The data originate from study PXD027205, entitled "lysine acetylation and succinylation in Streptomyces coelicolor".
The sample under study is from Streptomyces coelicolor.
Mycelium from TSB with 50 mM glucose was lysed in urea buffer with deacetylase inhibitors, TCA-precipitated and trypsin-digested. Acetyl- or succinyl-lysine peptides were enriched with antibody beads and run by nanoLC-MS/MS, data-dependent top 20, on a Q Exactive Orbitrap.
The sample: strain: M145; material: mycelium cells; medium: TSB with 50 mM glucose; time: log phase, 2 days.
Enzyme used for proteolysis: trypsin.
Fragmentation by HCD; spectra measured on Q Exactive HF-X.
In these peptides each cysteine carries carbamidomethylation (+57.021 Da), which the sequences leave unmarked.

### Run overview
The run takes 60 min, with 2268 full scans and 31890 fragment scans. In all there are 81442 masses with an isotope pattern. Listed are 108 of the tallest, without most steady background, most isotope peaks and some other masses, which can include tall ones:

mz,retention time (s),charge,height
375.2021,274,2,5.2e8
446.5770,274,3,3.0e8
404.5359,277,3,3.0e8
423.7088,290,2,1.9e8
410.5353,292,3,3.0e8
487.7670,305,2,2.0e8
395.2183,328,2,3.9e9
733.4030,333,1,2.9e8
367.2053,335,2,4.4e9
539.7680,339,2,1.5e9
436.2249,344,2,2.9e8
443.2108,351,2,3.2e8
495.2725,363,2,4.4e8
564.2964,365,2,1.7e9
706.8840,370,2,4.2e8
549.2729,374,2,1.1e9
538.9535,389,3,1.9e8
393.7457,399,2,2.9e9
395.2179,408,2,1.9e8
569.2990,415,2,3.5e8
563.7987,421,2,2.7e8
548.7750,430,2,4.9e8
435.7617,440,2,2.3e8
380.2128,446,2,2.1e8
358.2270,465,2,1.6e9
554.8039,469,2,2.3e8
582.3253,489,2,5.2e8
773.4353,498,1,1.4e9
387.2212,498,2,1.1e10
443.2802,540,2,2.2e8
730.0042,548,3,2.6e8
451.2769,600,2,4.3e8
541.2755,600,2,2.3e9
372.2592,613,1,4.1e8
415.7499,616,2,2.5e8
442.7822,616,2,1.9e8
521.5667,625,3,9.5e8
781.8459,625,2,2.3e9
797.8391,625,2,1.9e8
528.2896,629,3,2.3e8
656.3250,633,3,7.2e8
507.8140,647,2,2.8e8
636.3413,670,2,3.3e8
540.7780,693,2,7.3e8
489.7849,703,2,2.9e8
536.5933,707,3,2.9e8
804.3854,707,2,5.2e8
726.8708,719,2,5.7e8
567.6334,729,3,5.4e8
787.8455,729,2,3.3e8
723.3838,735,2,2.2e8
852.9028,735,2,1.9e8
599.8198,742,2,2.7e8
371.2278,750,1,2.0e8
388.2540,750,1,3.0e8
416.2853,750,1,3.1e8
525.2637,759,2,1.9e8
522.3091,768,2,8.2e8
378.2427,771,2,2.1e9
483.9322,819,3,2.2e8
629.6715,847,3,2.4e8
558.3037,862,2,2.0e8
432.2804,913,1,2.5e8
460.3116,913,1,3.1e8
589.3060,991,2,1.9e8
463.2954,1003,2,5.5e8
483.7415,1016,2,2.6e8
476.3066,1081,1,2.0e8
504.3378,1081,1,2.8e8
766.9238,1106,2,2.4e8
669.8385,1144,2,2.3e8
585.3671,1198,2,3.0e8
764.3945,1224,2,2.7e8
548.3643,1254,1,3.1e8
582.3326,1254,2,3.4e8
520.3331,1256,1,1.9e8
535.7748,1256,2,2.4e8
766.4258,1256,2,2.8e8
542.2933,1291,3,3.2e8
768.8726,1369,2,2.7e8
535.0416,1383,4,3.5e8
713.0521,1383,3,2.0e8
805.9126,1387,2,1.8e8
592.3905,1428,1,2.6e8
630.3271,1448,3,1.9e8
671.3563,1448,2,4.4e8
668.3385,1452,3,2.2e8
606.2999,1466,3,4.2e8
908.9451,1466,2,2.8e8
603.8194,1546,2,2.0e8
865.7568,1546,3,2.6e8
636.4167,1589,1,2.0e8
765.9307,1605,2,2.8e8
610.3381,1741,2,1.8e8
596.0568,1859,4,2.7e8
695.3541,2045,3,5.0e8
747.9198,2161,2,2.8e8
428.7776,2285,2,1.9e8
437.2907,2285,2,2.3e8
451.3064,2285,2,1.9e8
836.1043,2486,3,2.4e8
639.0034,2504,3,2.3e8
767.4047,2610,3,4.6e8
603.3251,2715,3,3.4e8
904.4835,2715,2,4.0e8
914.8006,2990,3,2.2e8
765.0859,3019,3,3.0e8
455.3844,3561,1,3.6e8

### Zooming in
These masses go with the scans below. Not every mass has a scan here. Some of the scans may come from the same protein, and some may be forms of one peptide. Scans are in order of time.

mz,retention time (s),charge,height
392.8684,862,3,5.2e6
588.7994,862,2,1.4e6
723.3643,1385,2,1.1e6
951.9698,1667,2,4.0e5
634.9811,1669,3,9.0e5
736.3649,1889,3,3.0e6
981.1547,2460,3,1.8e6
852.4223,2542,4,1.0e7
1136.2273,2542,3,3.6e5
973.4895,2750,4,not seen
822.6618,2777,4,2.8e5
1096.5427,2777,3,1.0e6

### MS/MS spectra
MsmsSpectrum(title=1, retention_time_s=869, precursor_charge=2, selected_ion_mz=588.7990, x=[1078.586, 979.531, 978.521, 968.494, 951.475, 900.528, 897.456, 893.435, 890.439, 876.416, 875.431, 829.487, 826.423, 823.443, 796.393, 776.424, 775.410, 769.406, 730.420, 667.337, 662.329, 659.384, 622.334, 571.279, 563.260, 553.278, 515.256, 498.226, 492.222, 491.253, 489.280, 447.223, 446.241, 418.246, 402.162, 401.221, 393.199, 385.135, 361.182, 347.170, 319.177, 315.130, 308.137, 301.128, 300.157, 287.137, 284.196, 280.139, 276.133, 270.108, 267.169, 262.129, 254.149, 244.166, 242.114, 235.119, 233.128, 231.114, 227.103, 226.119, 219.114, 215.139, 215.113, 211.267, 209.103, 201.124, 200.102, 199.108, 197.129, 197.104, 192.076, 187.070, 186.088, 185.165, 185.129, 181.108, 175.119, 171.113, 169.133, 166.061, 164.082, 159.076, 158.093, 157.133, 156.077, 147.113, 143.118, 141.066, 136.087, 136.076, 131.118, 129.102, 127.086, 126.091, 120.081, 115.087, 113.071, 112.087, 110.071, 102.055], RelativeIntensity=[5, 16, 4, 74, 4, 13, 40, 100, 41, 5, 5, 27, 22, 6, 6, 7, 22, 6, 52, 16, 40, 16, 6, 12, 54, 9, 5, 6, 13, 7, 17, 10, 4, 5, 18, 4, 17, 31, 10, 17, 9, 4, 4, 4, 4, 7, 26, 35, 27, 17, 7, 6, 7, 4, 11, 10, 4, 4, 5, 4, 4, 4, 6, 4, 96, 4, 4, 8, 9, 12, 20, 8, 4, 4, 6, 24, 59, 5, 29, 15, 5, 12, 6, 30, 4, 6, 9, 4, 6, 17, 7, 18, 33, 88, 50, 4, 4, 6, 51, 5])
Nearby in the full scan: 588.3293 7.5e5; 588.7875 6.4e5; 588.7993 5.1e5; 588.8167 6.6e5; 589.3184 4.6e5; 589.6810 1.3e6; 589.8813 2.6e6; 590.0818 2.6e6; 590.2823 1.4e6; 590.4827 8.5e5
Ranked matches:
1. AHAAGFSVFNR, secure
From: 3-oxoacyl-[acyl-carrier protein] reductase (SCO6282, Q93S07)
Annotated peaks:
110.071	immonium H
112.087	immonium R-NH3
120.081	immonium F
158.093	y1-NH3
175.119	y1
181.108	a2
200.102	internal AAG
209.103	b2
262.129	b3-H2O
276.133	internal AGF
280.139	b3
347.170	internal AAGF
553.278	y10(2+)
622.334	y5
769.406	y6
826.423	y7
897.456	y8
951.475	y9-NH3
968.494	y9

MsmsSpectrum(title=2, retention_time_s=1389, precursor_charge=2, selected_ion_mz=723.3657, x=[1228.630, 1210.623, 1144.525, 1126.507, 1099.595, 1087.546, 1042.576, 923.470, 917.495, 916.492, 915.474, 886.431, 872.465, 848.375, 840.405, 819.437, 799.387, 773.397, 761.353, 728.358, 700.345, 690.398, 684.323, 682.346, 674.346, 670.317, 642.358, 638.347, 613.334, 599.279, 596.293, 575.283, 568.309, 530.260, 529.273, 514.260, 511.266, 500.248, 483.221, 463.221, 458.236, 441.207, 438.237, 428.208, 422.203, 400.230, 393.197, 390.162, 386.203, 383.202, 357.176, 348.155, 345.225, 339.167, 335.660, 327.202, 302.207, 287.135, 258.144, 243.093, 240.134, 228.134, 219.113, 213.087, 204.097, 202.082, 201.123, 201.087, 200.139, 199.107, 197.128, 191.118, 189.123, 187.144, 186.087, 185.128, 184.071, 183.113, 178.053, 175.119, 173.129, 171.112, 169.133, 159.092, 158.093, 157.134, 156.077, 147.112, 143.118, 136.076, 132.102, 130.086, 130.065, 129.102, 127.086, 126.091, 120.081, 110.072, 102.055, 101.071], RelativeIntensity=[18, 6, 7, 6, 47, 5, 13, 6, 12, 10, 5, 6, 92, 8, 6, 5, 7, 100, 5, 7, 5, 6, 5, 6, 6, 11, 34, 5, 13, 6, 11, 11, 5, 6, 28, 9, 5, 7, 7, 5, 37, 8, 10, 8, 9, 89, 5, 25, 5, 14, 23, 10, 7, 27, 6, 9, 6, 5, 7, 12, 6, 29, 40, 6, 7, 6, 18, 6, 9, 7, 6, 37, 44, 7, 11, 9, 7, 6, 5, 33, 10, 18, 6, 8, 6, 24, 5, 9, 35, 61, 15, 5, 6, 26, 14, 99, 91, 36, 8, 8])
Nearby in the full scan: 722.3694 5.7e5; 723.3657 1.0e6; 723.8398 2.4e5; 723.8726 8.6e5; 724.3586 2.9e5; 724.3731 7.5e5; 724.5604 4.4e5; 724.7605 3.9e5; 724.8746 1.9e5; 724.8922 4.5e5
Ranked matches:
1. VTGQNIDASGGSGLGL, probable
From: 3-oxoacyl-[acyl-carrier protein] reductase (SCO6282, Q93S07)
Annotated peaks:
101.071	immonium Q
132.102	y1
171.112	y2-H2O
173.129	a2
183.113	b2-H2O
189.123	y2
201.123	b2
240.134	b3-H2O
258.144	b3
302.207	y3
386.203	b4
483.221	b5-NH3
500.248	b5
613.334	b6
728.358	b7
799.387	b8
886.431	b9
1126.507	b13-H2O
1144.525	b13

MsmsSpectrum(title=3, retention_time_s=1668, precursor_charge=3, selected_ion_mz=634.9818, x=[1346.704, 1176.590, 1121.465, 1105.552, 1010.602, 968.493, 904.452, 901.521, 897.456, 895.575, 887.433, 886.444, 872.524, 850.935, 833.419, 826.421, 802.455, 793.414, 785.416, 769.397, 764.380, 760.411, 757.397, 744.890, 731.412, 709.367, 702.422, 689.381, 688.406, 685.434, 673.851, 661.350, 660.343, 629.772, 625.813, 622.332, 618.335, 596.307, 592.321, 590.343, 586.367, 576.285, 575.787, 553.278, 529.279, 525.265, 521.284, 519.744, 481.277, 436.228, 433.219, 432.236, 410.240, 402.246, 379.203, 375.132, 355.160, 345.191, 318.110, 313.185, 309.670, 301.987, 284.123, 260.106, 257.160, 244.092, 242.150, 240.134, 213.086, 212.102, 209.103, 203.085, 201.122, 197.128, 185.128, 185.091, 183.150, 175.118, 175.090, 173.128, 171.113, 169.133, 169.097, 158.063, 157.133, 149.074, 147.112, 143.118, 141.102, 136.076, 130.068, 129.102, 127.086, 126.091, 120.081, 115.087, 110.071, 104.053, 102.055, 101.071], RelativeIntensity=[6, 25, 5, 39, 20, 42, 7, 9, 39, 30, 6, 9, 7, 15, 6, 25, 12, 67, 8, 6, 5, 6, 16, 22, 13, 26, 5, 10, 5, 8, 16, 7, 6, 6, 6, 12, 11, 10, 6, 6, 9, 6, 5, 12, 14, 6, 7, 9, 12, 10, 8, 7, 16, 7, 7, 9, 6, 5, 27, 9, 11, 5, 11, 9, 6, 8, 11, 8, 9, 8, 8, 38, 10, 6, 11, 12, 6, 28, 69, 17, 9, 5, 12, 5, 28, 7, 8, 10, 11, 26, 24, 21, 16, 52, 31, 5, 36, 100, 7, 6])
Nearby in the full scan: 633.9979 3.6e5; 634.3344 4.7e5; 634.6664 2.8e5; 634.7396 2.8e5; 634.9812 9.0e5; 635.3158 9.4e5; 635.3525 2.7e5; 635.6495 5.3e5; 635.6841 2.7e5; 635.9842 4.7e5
Against scan 1, this peptide measures about 726.34 Da heavier. Recurring here: that scan's y1, y5, y6, y7, y8, y9 and y10(2+).
Ranked matches:
1. MADPAAK[+42.0106]AHAAGFSVFNR, secure
From: 3-oxoacyl-[acyl-carrier protein] reductase (SCO6282, Q93S07)
Annotated peaks:
104.053	immonium M
110.071	immonium H
120.081	immonium F
126.091	immonium K(ac)-NH3
141.102	internal PA-CO
143.118	immonium K(ac)
169.097	internal PA
175.090	a2
175.118	y1
185.091	internal DP-CO
203.085	b2
209.103	internal AH
213.086	internal DP
240.134	internal PAA
242.150	internal AK[+42.0106]
284.123	internal ADP
313.185	internal AAK[+42.0106]
318.110	b3
355.160	internal ADPA
410.240	internal PAAK[+42.0106]
436.228	y3
481.277	internal PAAK[+42.0106]A
529.279	y15(3+)
553.278	y10(2+)
618.335	internal PAAK[+42.0106]AH
622.332	y5
673.851	y12(2+)
709.367	y13(2+)
744.890	y14(2+)
769.397	y6
793.414	y15(2+)
826.421	y7
850.935	y16(2+)
886.444	y17(2+)
897.456	y8
968.493	y9
1105.552	y10
1176.590	y11
1346.704	y12

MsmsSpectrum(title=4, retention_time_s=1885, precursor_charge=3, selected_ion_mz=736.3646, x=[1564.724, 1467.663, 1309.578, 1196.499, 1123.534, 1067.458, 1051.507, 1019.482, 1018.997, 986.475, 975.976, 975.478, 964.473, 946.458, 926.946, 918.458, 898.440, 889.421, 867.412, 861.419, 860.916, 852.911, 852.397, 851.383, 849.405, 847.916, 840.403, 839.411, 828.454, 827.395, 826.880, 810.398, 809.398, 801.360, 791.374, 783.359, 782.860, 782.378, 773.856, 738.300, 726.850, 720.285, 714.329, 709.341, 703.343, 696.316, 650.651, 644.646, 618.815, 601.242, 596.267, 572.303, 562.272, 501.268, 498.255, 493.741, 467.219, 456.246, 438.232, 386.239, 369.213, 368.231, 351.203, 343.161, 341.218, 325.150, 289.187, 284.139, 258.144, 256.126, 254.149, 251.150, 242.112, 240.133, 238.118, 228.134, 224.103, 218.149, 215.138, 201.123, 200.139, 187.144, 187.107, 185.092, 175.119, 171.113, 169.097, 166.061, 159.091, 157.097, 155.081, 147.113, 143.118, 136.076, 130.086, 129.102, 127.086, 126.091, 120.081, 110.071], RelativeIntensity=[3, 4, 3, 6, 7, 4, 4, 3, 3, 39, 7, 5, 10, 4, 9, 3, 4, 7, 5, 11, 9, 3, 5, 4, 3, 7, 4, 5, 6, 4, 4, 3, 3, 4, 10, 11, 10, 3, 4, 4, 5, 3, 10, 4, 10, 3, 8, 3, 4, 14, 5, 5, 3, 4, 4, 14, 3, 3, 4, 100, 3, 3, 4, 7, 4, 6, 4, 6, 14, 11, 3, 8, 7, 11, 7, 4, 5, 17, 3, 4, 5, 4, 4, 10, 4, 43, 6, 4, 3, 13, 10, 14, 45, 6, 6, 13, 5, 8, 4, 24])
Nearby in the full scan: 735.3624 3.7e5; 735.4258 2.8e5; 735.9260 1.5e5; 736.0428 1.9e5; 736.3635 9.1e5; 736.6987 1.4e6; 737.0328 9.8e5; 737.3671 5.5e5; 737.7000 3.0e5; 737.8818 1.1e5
Ranked matches:
1. AVSPGTIETDIHPWMADPAAK, secure
From: 3-oxoacyl-[acyl-carrier protein] reductase (SCO6282, Q93S07)
Annotated peaks:
110.071	immonium H
127.086	internal PG-CO
129.102	y1-H2O
130.086	y1-NH3
143.118	a2
147.113	y1
155.081	internal PG
157.097	internal SP-CO
159.091	immonium W
169.097	internal PA
171.113	b2
185.092	internal SP
187.107	internal VS
187.144	internal TI-CO
200.139	y2-H2O
201.123	y2-NH3
215.138	internal TI
218.149	y2
224.103	internal SPG-H2O
240.133	b3-H2O
242.112	internal SPG
251.150	internal IH
258.144	b3
284.139	internal PW
289.187	y3
343.161	internal SPGT
368.231	y4-H2O
369.213	y4-NH3
386.239	y4
493.741	y9(2+)
498.255	internal PGTIE
501.268	y5
562.272	y10(2+)
572.303	y6
601.242	internal PWMAD
618.815	y11(2+)
650.651	y18(3+)
703.343	y7
726.850	y13(2+)
782.860	y14-NH3(2+)
783.359	y14-NH3(2+) M+1
791.374	y14(2+)
847.916	y15(2+)
889.421	y8
898.440	y16(2+)
926.946	y17(2+)
975.478	y18(2+)
975.976	y18(2+) M+1
986.475	y9
1018.997	y19(2+)
1123.534	y10

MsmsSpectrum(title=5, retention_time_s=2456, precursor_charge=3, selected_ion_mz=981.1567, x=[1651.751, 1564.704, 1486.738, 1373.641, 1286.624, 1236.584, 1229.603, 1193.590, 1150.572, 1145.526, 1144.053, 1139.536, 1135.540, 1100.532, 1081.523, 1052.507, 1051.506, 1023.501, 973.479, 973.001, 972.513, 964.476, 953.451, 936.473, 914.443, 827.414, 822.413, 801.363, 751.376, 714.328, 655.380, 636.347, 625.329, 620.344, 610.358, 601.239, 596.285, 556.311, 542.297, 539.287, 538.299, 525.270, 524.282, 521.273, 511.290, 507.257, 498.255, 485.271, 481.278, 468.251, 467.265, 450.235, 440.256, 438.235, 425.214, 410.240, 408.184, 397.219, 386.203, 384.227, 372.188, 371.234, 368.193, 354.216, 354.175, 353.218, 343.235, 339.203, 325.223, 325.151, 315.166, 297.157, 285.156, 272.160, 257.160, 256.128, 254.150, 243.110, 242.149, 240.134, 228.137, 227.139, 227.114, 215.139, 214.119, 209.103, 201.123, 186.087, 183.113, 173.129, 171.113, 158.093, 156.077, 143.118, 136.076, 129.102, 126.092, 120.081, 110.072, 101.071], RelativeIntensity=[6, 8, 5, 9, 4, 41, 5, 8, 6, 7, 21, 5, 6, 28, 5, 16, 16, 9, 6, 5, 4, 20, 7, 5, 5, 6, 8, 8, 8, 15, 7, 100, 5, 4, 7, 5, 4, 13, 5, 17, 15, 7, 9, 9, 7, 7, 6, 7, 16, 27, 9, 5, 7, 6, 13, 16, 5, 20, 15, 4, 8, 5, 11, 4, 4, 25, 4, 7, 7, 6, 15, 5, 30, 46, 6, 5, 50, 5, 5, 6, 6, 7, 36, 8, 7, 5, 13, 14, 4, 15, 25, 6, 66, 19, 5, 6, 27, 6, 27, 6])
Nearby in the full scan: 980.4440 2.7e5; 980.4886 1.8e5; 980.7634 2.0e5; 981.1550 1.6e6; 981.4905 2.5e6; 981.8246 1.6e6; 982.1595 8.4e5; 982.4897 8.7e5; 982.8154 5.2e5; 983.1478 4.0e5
Ranked matches:
1. GITVNAVSPGTIETDIHPWMADPAAK[+42.0106]AH, secure
From: 3-oxoacyl-[acyl-carrier protein] reductase (SCO6282, Q93S07)
Annotated peaks:
110.072	immonium H
126.092	immonium K(ac)-NH3
143.118	a2
156.077	y1
158.093	internal NA-CO
171.113	b2
173.129	internal TV-CO
183.113	internal TV-H2O
186.087	internal NA
201.123	internal TV
209.103	y2-H2O
214.119	internal VN
215.139	internal IT
227.114	y2
240.134	internal PAA
242.149	internal AK[+42.0106]
254.150	b3-H2O
256.128	internal PGT
272.160	b3
285.156	internal VNA
297.157	internal TVN-H2O
315.166	internal TVN
343.235	a4
353.218	b4-H2O
371.234	b4
372.188	internal NAVS
384.227	internal VNAV
386.203	internal TVNA
397.219	y3
410.240	internal PAAK[+42.0106]
467.265	b5-H2O
468.251	y4
481.278	internal PAAK[+42.0106]A
485.271	b5
498.255	internal PGTIE
538.299	b6-H2O
539.287	y5
556.311	b6
636.347	y6
655.380	b7
751.376	y7
822.413	y8
953.451	y9
1023.501	y18(2+)
1100.532	y20(2+)
1135.540	y21-NH3(2+)
1139.536	y10
1144.053	y21(2+)
1193.590	y22(2+)
1236.584	y11
1373.641	y12
1486.738	y13

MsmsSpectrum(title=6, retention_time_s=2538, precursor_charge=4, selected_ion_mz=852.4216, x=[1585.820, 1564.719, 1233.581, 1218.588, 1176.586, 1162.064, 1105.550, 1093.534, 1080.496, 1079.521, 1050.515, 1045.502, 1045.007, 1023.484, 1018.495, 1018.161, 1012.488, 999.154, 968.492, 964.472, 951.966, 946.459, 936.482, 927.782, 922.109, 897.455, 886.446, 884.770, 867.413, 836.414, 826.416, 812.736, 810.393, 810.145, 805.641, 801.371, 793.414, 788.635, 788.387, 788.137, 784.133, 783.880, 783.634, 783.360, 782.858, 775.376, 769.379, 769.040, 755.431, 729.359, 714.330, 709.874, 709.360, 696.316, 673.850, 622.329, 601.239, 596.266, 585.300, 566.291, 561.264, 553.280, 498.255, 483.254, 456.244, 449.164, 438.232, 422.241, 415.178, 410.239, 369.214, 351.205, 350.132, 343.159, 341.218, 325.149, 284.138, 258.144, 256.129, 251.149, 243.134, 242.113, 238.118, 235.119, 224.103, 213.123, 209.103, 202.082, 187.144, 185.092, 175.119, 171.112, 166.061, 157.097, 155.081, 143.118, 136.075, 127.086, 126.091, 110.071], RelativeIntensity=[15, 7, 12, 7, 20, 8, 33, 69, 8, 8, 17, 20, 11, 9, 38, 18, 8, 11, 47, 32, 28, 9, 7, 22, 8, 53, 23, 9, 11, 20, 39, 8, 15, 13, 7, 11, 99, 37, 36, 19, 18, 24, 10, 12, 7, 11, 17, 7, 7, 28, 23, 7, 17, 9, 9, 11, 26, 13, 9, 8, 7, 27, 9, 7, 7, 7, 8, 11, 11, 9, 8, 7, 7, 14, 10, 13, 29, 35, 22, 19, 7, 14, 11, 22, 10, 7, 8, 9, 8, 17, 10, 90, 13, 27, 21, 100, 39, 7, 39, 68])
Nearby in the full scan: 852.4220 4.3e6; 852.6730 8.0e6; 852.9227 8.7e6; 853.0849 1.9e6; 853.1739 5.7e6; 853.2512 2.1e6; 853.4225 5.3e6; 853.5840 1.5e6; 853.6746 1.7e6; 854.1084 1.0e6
Against scan 3, the neutral mass is about 1503.73 Da heavier. Recurring here: that scan's y8, y9, y10, y10(2+), y11, y12(2+), y15(2+) and y17(2+).
Ranked matches:
1. AVSPGTIETDIHPWMADPAAK[+42.0106]AHAAGFSVFNR, secure
From: 3-oxoacyl-[acyl-carrier protein] reductase (SCO6282, Q93S07)
Annotated peaks:
110.071	immonium H
126.091	immonium K(ac)-NH3
127.086	internal PG-CO
143.118	a2
155.081	internal PG
157.097	internal SP-CO
171.112	b2
175.119	y1
185.092	internal SP
209.103	internal AH
224.103	internal SPG-H2O
235.119	internal HP
238.118	internal PGT-H2O
242.113	internal SPG
243.134	internal IE
251.149	internal IH
256.129	internal PGT
258.144	b3
284.138	internal PW
343.159	internal SPGT
369.214	internal PGTI
410.239	internal PAAK[+42.0106]
415.178	internal PWM
498.255	internal PGTIE
553.280	y10(2+)
601.239	internal PWMAD
622.329	y5
673.850	y12(2+)
729.359	y20(3+)
788.137	y29(4+)
788.387	y29(4+) M+1
788.635	y29(4+) M+2
793.414	y15(2+)
812.736	y22(3+)
826.416	y7
884.770	y24(3+)
886.446	y17(2+)
897.455	y8
927.782	y25(3+)
951.966	y18(2+)
968.492	y9
999.154	y27(3+)
1018.161	y28(3+)
1018.495	y28(3+) M+1
1045.007	y19(2+)
1045.502	y19(2+) M+1
1050.515	y29(3+)
1079.521	y30(3+)
1093.534	y20(2+)
1105.550	y10
1162.064	y21(2+)
1176.586	y11
1585.820	y15

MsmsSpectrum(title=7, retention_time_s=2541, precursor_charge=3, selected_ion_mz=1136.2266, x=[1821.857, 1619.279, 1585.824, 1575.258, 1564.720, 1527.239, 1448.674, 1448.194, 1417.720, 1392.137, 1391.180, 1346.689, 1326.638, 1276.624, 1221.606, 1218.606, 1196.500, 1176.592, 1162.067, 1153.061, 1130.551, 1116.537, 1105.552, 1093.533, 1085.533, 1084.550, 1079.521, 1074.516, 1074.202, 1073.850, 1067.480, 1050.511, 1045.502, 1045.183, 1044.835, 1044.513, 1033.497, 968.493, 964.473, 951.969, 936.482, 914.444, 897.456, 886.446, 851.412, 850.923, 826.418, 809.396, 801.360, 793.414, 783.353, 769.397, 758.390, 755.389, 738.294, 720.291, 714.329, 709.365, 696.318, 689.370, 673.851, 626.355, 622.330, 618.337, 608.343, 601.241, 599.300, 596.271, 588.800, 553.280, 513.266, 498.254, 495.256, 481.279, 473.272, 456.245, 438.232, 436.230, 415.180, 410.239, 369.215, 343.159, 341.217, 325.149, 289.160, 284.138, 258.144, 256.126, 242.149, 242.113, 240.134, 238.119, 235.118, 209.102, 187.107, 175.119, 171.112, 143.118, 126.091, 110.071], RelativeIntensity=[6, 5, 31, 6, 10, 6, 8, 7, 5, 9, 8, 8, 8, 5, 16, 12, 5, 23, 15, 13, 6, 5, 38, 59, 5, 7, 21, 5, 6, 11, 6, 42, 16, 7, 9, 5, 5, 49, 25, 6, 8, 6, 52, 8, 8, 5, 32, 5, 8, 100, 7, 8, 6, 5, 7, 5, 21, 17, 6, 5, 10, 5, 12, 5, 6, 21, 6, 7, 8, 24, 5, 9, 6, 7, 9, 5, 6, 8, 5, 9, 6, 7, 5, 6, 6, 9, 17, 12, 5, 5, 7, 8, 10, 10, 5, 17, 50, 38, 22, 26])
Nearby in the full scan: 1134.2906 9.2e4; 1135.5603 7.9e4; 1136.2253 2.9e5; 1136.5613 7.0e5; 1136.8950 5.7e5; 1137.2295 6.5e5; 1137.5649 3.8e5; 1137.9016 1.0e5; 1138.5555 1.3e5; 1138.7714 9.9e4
Same neutral mass as scan 6, in a different charge state and at about the same time. The peaks in common include scan 6's y15, y15(2+), y17(2+), y18(2+), y20(2+), y21(2+), y29(3+) and y30(3+).
Ranked matches:
1. AVSPGTIETDIHPWMADPAAK[+42.0106]AHAAGFSVFNR, secure
From: 3-oxoacyl-[acyl-carrier protein] reductase (SCO6282, Q93S07)
Annotated peaks:
110.071	immonium H
126.091	immonium K(ac)-NH3
143.118	a2
171.112	b2
175.119	y1
187.107	internal VS
209.102	internal AH
235.118	internal HP
240.134	b3-H2O
242.113	internal SPG
242.149	internal AK[+42.0106]
258.144	b3
284.138	internal PW
289.160	y2
343.159	internal SPGT
369.215	internal PGTI
410.239	internal PAAK[+42.0106]
415.180	internal PWM
436.230	y3
481.279	internal PAAK[+42.0106]A
495.256	b6-H2O
498.254	internal PGTIE
513.266	b6
553.280	y10(2+)
588.800	y11(2+)
599.300	internal PGTIET
601.241	internal PWMAD
608.343	b7-H2O
618.337	internal PAAK[+42.0106]AH
622.330	y5
626.355	b7
673.851	y12(2+)
709.365	y13(2+)
755.389	b8
769.397	y6
793.414	y15(2+)
809.396	y7-NH3
826.418	y7
850.923	y16(2+)
886.446	y17(2+)
897.456	y8
951.969	y18(2+)
968.493	y9
1050.511	y29(3+)
1079.521	y30(3+)
1084.550	b11
1093.533	y20(2+)
1105.552	y10
1130.551	p-NH3(3+)
1153.061	y21-H2O(2+)
1162.067	y21(2+)
1176.592	y11
1218.606	y22(2+)
1221.606	b12
1326.638	y24(2+)
1346.689	y12
1417.720	y13
1575.258	y29(2+)
1585.824	y15
1821.857	b17

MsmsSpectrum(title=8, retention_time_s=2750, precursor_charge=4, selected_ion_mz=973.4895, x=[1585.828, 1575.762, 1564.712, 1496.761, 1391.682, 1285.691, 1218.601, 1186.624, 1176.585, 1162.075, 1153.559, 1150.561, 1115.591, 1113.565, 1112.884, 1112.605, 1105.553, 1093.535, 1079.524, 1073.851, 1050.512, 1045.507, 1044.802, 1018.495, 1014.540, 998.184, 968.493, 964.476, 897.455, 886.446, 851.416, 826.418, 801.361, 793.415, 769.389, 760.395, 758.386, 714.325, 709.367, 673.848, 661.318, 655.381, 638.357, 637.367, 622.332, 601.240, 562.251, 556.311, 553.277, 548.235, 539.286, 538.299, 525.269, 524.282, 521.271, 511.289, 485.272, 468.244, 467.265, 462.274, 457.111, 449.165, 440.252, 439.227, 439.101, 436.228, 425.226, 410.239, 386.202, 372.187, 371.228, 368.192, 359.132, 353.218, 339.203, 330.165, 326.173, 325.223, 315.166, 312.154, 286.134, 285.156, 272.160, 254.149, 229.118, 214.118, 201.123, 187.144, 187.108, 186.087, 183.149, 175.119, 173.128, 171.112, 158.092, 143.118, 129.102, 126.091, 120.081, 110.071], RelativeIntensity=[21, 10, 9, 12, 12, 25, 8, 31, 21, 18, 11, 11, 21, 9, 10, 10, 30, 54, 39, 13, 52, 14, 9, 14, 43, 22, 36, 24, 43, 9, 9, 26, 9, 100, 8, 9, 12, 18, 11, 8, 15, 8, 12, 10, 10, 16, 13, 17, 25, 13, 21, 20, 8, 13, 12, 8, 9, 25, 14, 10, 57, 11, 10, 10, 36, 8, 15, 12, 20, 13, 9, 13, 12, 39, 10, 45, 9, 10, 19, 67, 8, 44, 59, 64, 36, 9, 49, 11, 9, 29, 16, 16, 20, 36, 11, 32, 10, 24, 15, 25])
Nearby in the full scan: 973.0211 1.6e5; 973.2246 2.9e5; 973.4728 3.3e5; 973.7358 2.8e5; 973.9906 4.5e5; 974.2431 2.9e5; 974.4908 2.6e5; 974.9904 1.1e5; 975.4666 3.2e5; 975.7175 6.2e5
Against scan 7, this peptide measures about 484.27 Da heavier. The peaks in common include that scan's y15, y15(2+), y17(2+), y20(2+), y21(2+), y22(2+), y29(3+) and y30(3+). Moved by the same mass: scan 7's b2 to 655.381 (b7 here).
Ranked matches:
1. GITVNAVSPGTIETDIHPWMADPAAK[+42.0106]AHAAGFSVFNR, secure
From: 3-oxoacyl-[acyl-carrier protein] reductase (SCO6282, Q93S07)
Annotated peaks:
110.071	immonium H
120.081	immonium F
126.091	immonium K(ac)-NH3
143.118	a2
158.092	y1-NH3
171.112	b2
173.128	internal TV-CO
175.119	y1
186.087	internal NA
187.108	internal VS
201.123	internal TV
214.118	internal VN
229.118	internal DI
254.149	b3-H2O
272.160	b3
285.156	internal VNA
312.154	internal TDI-H2O
315.166	internal TVN
330.165	internal TDI
353.218	b4-H2O
371.228	b4
372.187	internal NAVS
386.202	internal TVNA
410.239	internal PAAK[+42.0106]
436.228	y3
467.265	b5-H2O
468.244	b5-NH3
485.272	b5
538.299	b6-H2O
539.286	b6-NH3
553.277	y10(2+)
556.311	b6
601.240	internal PWMAD
622.332	y5
637.367	b7-H2O
638.357	b7-NH3
655.381	b7
673.848	y12(2+)
709.367	y13(2+)
769.389	y6
793.415	y15(2+)
826.418	y7
886.446	y17(2+)
897.455	y8
968.493	y9
1050.512	y29(3+)
1079.524	y30(3+)
1093.535	y20(2+)
1105.553	y10
1153.559	b22(2+)
1162.075	y21(2+)
1176.585	y11
1218.601	y22(2+)
1585.828	y15

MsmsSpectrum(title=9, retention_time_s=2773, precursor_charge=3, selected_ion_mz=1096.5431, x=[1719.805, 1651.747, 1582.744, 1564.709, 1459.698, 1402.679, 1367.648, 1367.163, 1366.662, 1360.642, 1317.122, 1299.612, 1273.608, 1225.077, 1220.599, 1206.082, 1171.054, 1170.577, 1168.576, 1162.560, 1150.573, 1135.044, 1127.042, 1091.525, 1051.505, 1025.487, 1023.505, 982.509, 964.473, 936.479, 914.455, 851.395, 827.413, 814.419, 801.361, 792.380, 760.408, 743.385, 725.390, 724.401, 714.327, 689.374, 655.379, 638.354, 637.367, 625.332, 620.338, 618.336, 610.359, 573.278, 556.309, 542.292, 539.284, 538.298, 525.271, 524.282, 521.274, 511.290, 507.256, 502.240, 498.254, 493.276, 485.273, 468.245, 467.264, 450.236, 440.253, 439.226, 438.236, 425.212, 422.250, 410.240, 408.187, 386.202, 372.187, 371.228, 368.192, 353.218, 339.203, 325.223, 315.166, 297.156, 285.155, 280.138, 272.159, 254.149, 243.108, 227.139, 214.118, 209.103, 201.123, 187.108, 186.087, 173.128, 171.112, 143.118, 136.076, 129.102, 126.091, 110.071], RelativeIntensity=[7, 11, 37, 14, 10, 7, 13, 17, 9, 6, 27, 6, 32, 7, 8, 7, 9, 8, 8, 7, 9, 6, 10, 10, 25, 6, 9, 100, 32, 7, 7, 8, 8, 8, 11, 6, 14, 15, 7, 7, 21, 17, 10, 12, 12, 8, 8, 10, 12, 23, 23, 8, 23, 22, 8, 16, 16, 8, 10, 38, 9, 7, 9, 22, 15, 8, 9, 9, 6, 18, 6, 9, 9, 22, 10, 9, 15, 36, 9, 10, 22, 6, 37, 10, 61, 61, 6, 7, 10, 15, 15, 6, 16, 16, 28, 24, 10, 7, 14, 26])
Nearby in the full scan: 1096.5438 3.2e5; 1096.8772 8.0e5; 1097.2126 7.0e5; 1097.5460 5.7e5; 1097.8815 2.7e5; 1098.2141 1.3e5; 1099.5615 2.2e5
Relative to scan 5, this peptide measures about 346.16 Da heavier. Shared peaks include scan 5's b2, b3, b4, b5, b6 and b7. Moved by the same mass: scan 5's y1 to 502.240 (y5 here), y2 to 573.278 (y6 here), y3 to 743.385 (y7 here), y4 to 814.419 (y8 here), y6 to 982.509 (y10 here).
Ranked matches:
1. GITVNAVSPGTIETDIHPWMADPAAK[+42.0106]AHAAGF, secure
From: 3-oxoacyl-[acyl-carrier protein] reductase (SCO6282, Q93S07)
Annotated peaks:
110.071	immonium H
126.091	immonium K(ac)-NH3
143.118	a2
171.112	b2
173.128	internal TV-CO
186.087	internal NA
187.108	internal VS
201.123	internal TV
209.103	internal AH
214.118	internal VN
254.149	b3-H2O
272.159	b3
280.138	internal AHA
285.155	internal VNA
297.156	internal TVN-H2O
315.166	internal TVN
353.218	b4-H2O
371.228	b4
372.187	internal NAVS
386.202	internal TVNA
410.240	internal PAAK[+42.0106]
467.264	b5-H2O
468.245	b5-NH3
485.273	b5
498.254	internal PGTIE
502.240	y5
538.298	b6-H2O
539.284	b6-NH3
556.309	b6
573.278	y6
618.336	internal PAAK[+42.0106]AH
637.367	b7-H2O
638.354	b7-NH3
655.379	b7
724.401	b8-H2O
743.385	y7
814.419	y8
851.395	y16-H2O(2+)
982.509	y10
1168.576	y12
1225.077	y23(2+)
1273.608	y24(2+)
1299.612	y13
1317.122	y25(2+)
1366.662	y26(2+)
1367.163	y26(2+) M+1
1582.744	y15
1719.805	y16

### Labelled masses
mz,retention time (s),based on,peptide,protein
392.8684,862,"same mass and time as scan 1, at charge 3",AHAAGFSVFNR,3-oxoacyl-[acyl-carrier protein] reductase (Q93S07)
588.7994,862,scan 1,AHAAGFSVFNR,3-oxoacyl-[acyl-carrier protein] reductase (Q93S07)
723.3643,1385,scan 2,VTGQNIDASGGSGLGL,3-oxoacyl-[acyl-carrier protein] reductase (Q93S07)
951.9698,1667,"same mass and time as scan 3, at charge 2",MADPAAK[+42.0106]AHAAGFSVFNR,3-oxoacyl-[acyl-carrier protein] reductase (Q93S07)
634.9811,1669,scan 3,MADPAAK[+42.0106]AHAAGFSVFNR,3-oxoacyl-[acyl-carrier protein] reductase (Q93S07)
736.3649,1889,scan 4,AVSPGTIETDIHPWMADPAAK,3-oxoacyl-[acyl-carrier protein] reductase (Q93S07)
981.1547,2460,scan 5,GITVNAVSPGTIETDIHPWMADPAAK[+42.0106]AH,3-oxoacyl-[acyl-carrier protein] reductase (Q93S07)
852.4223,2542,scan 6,AVSPGTIETDIHPWMADPAAK[+42.0106]AHAAGFSVFNR,3-oxoacyl-[acyl-carrier protein] reductase (Q93S07)
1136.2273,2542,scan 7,AVSPGTIETDIHPWMADPAAK[+42.0106]AHAAGFSVFNR,3-oxoacyl-[acyl-carrier protein] reductase (Q93S07)
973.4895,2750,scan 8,GITVNAVSPGTIETDIHPWMADPAAK[+42.0106]AHAAGFSVFNR,3-oxoacyl-[acyl-carrier protein] reductase (Q93S07)
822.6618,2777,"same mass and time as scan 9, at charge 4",GITVNAVSPGTIETDIHPWMADPAAK[+42.0106]AHAAGF,3-oxoacyl-[acyl-carrier protein] reductase (Q93S07)
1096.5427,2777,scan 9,GITVNAVSPGTIETDIHPWMADPAAK[+42.0106]AHAAGF,3-oxoacyl-[acyl-carrier protein] reductase (Q93S07)

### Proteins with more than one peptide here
- Scans 1, 2, 3, 4, 5, 6, 7, 8 and 9: 8 peptides of 3-oxoacyl-[acyl-carrier protein] reductase (SCO6282, Q93S07). These scans cover residues 192-228 and 250-265 of its 265 residues.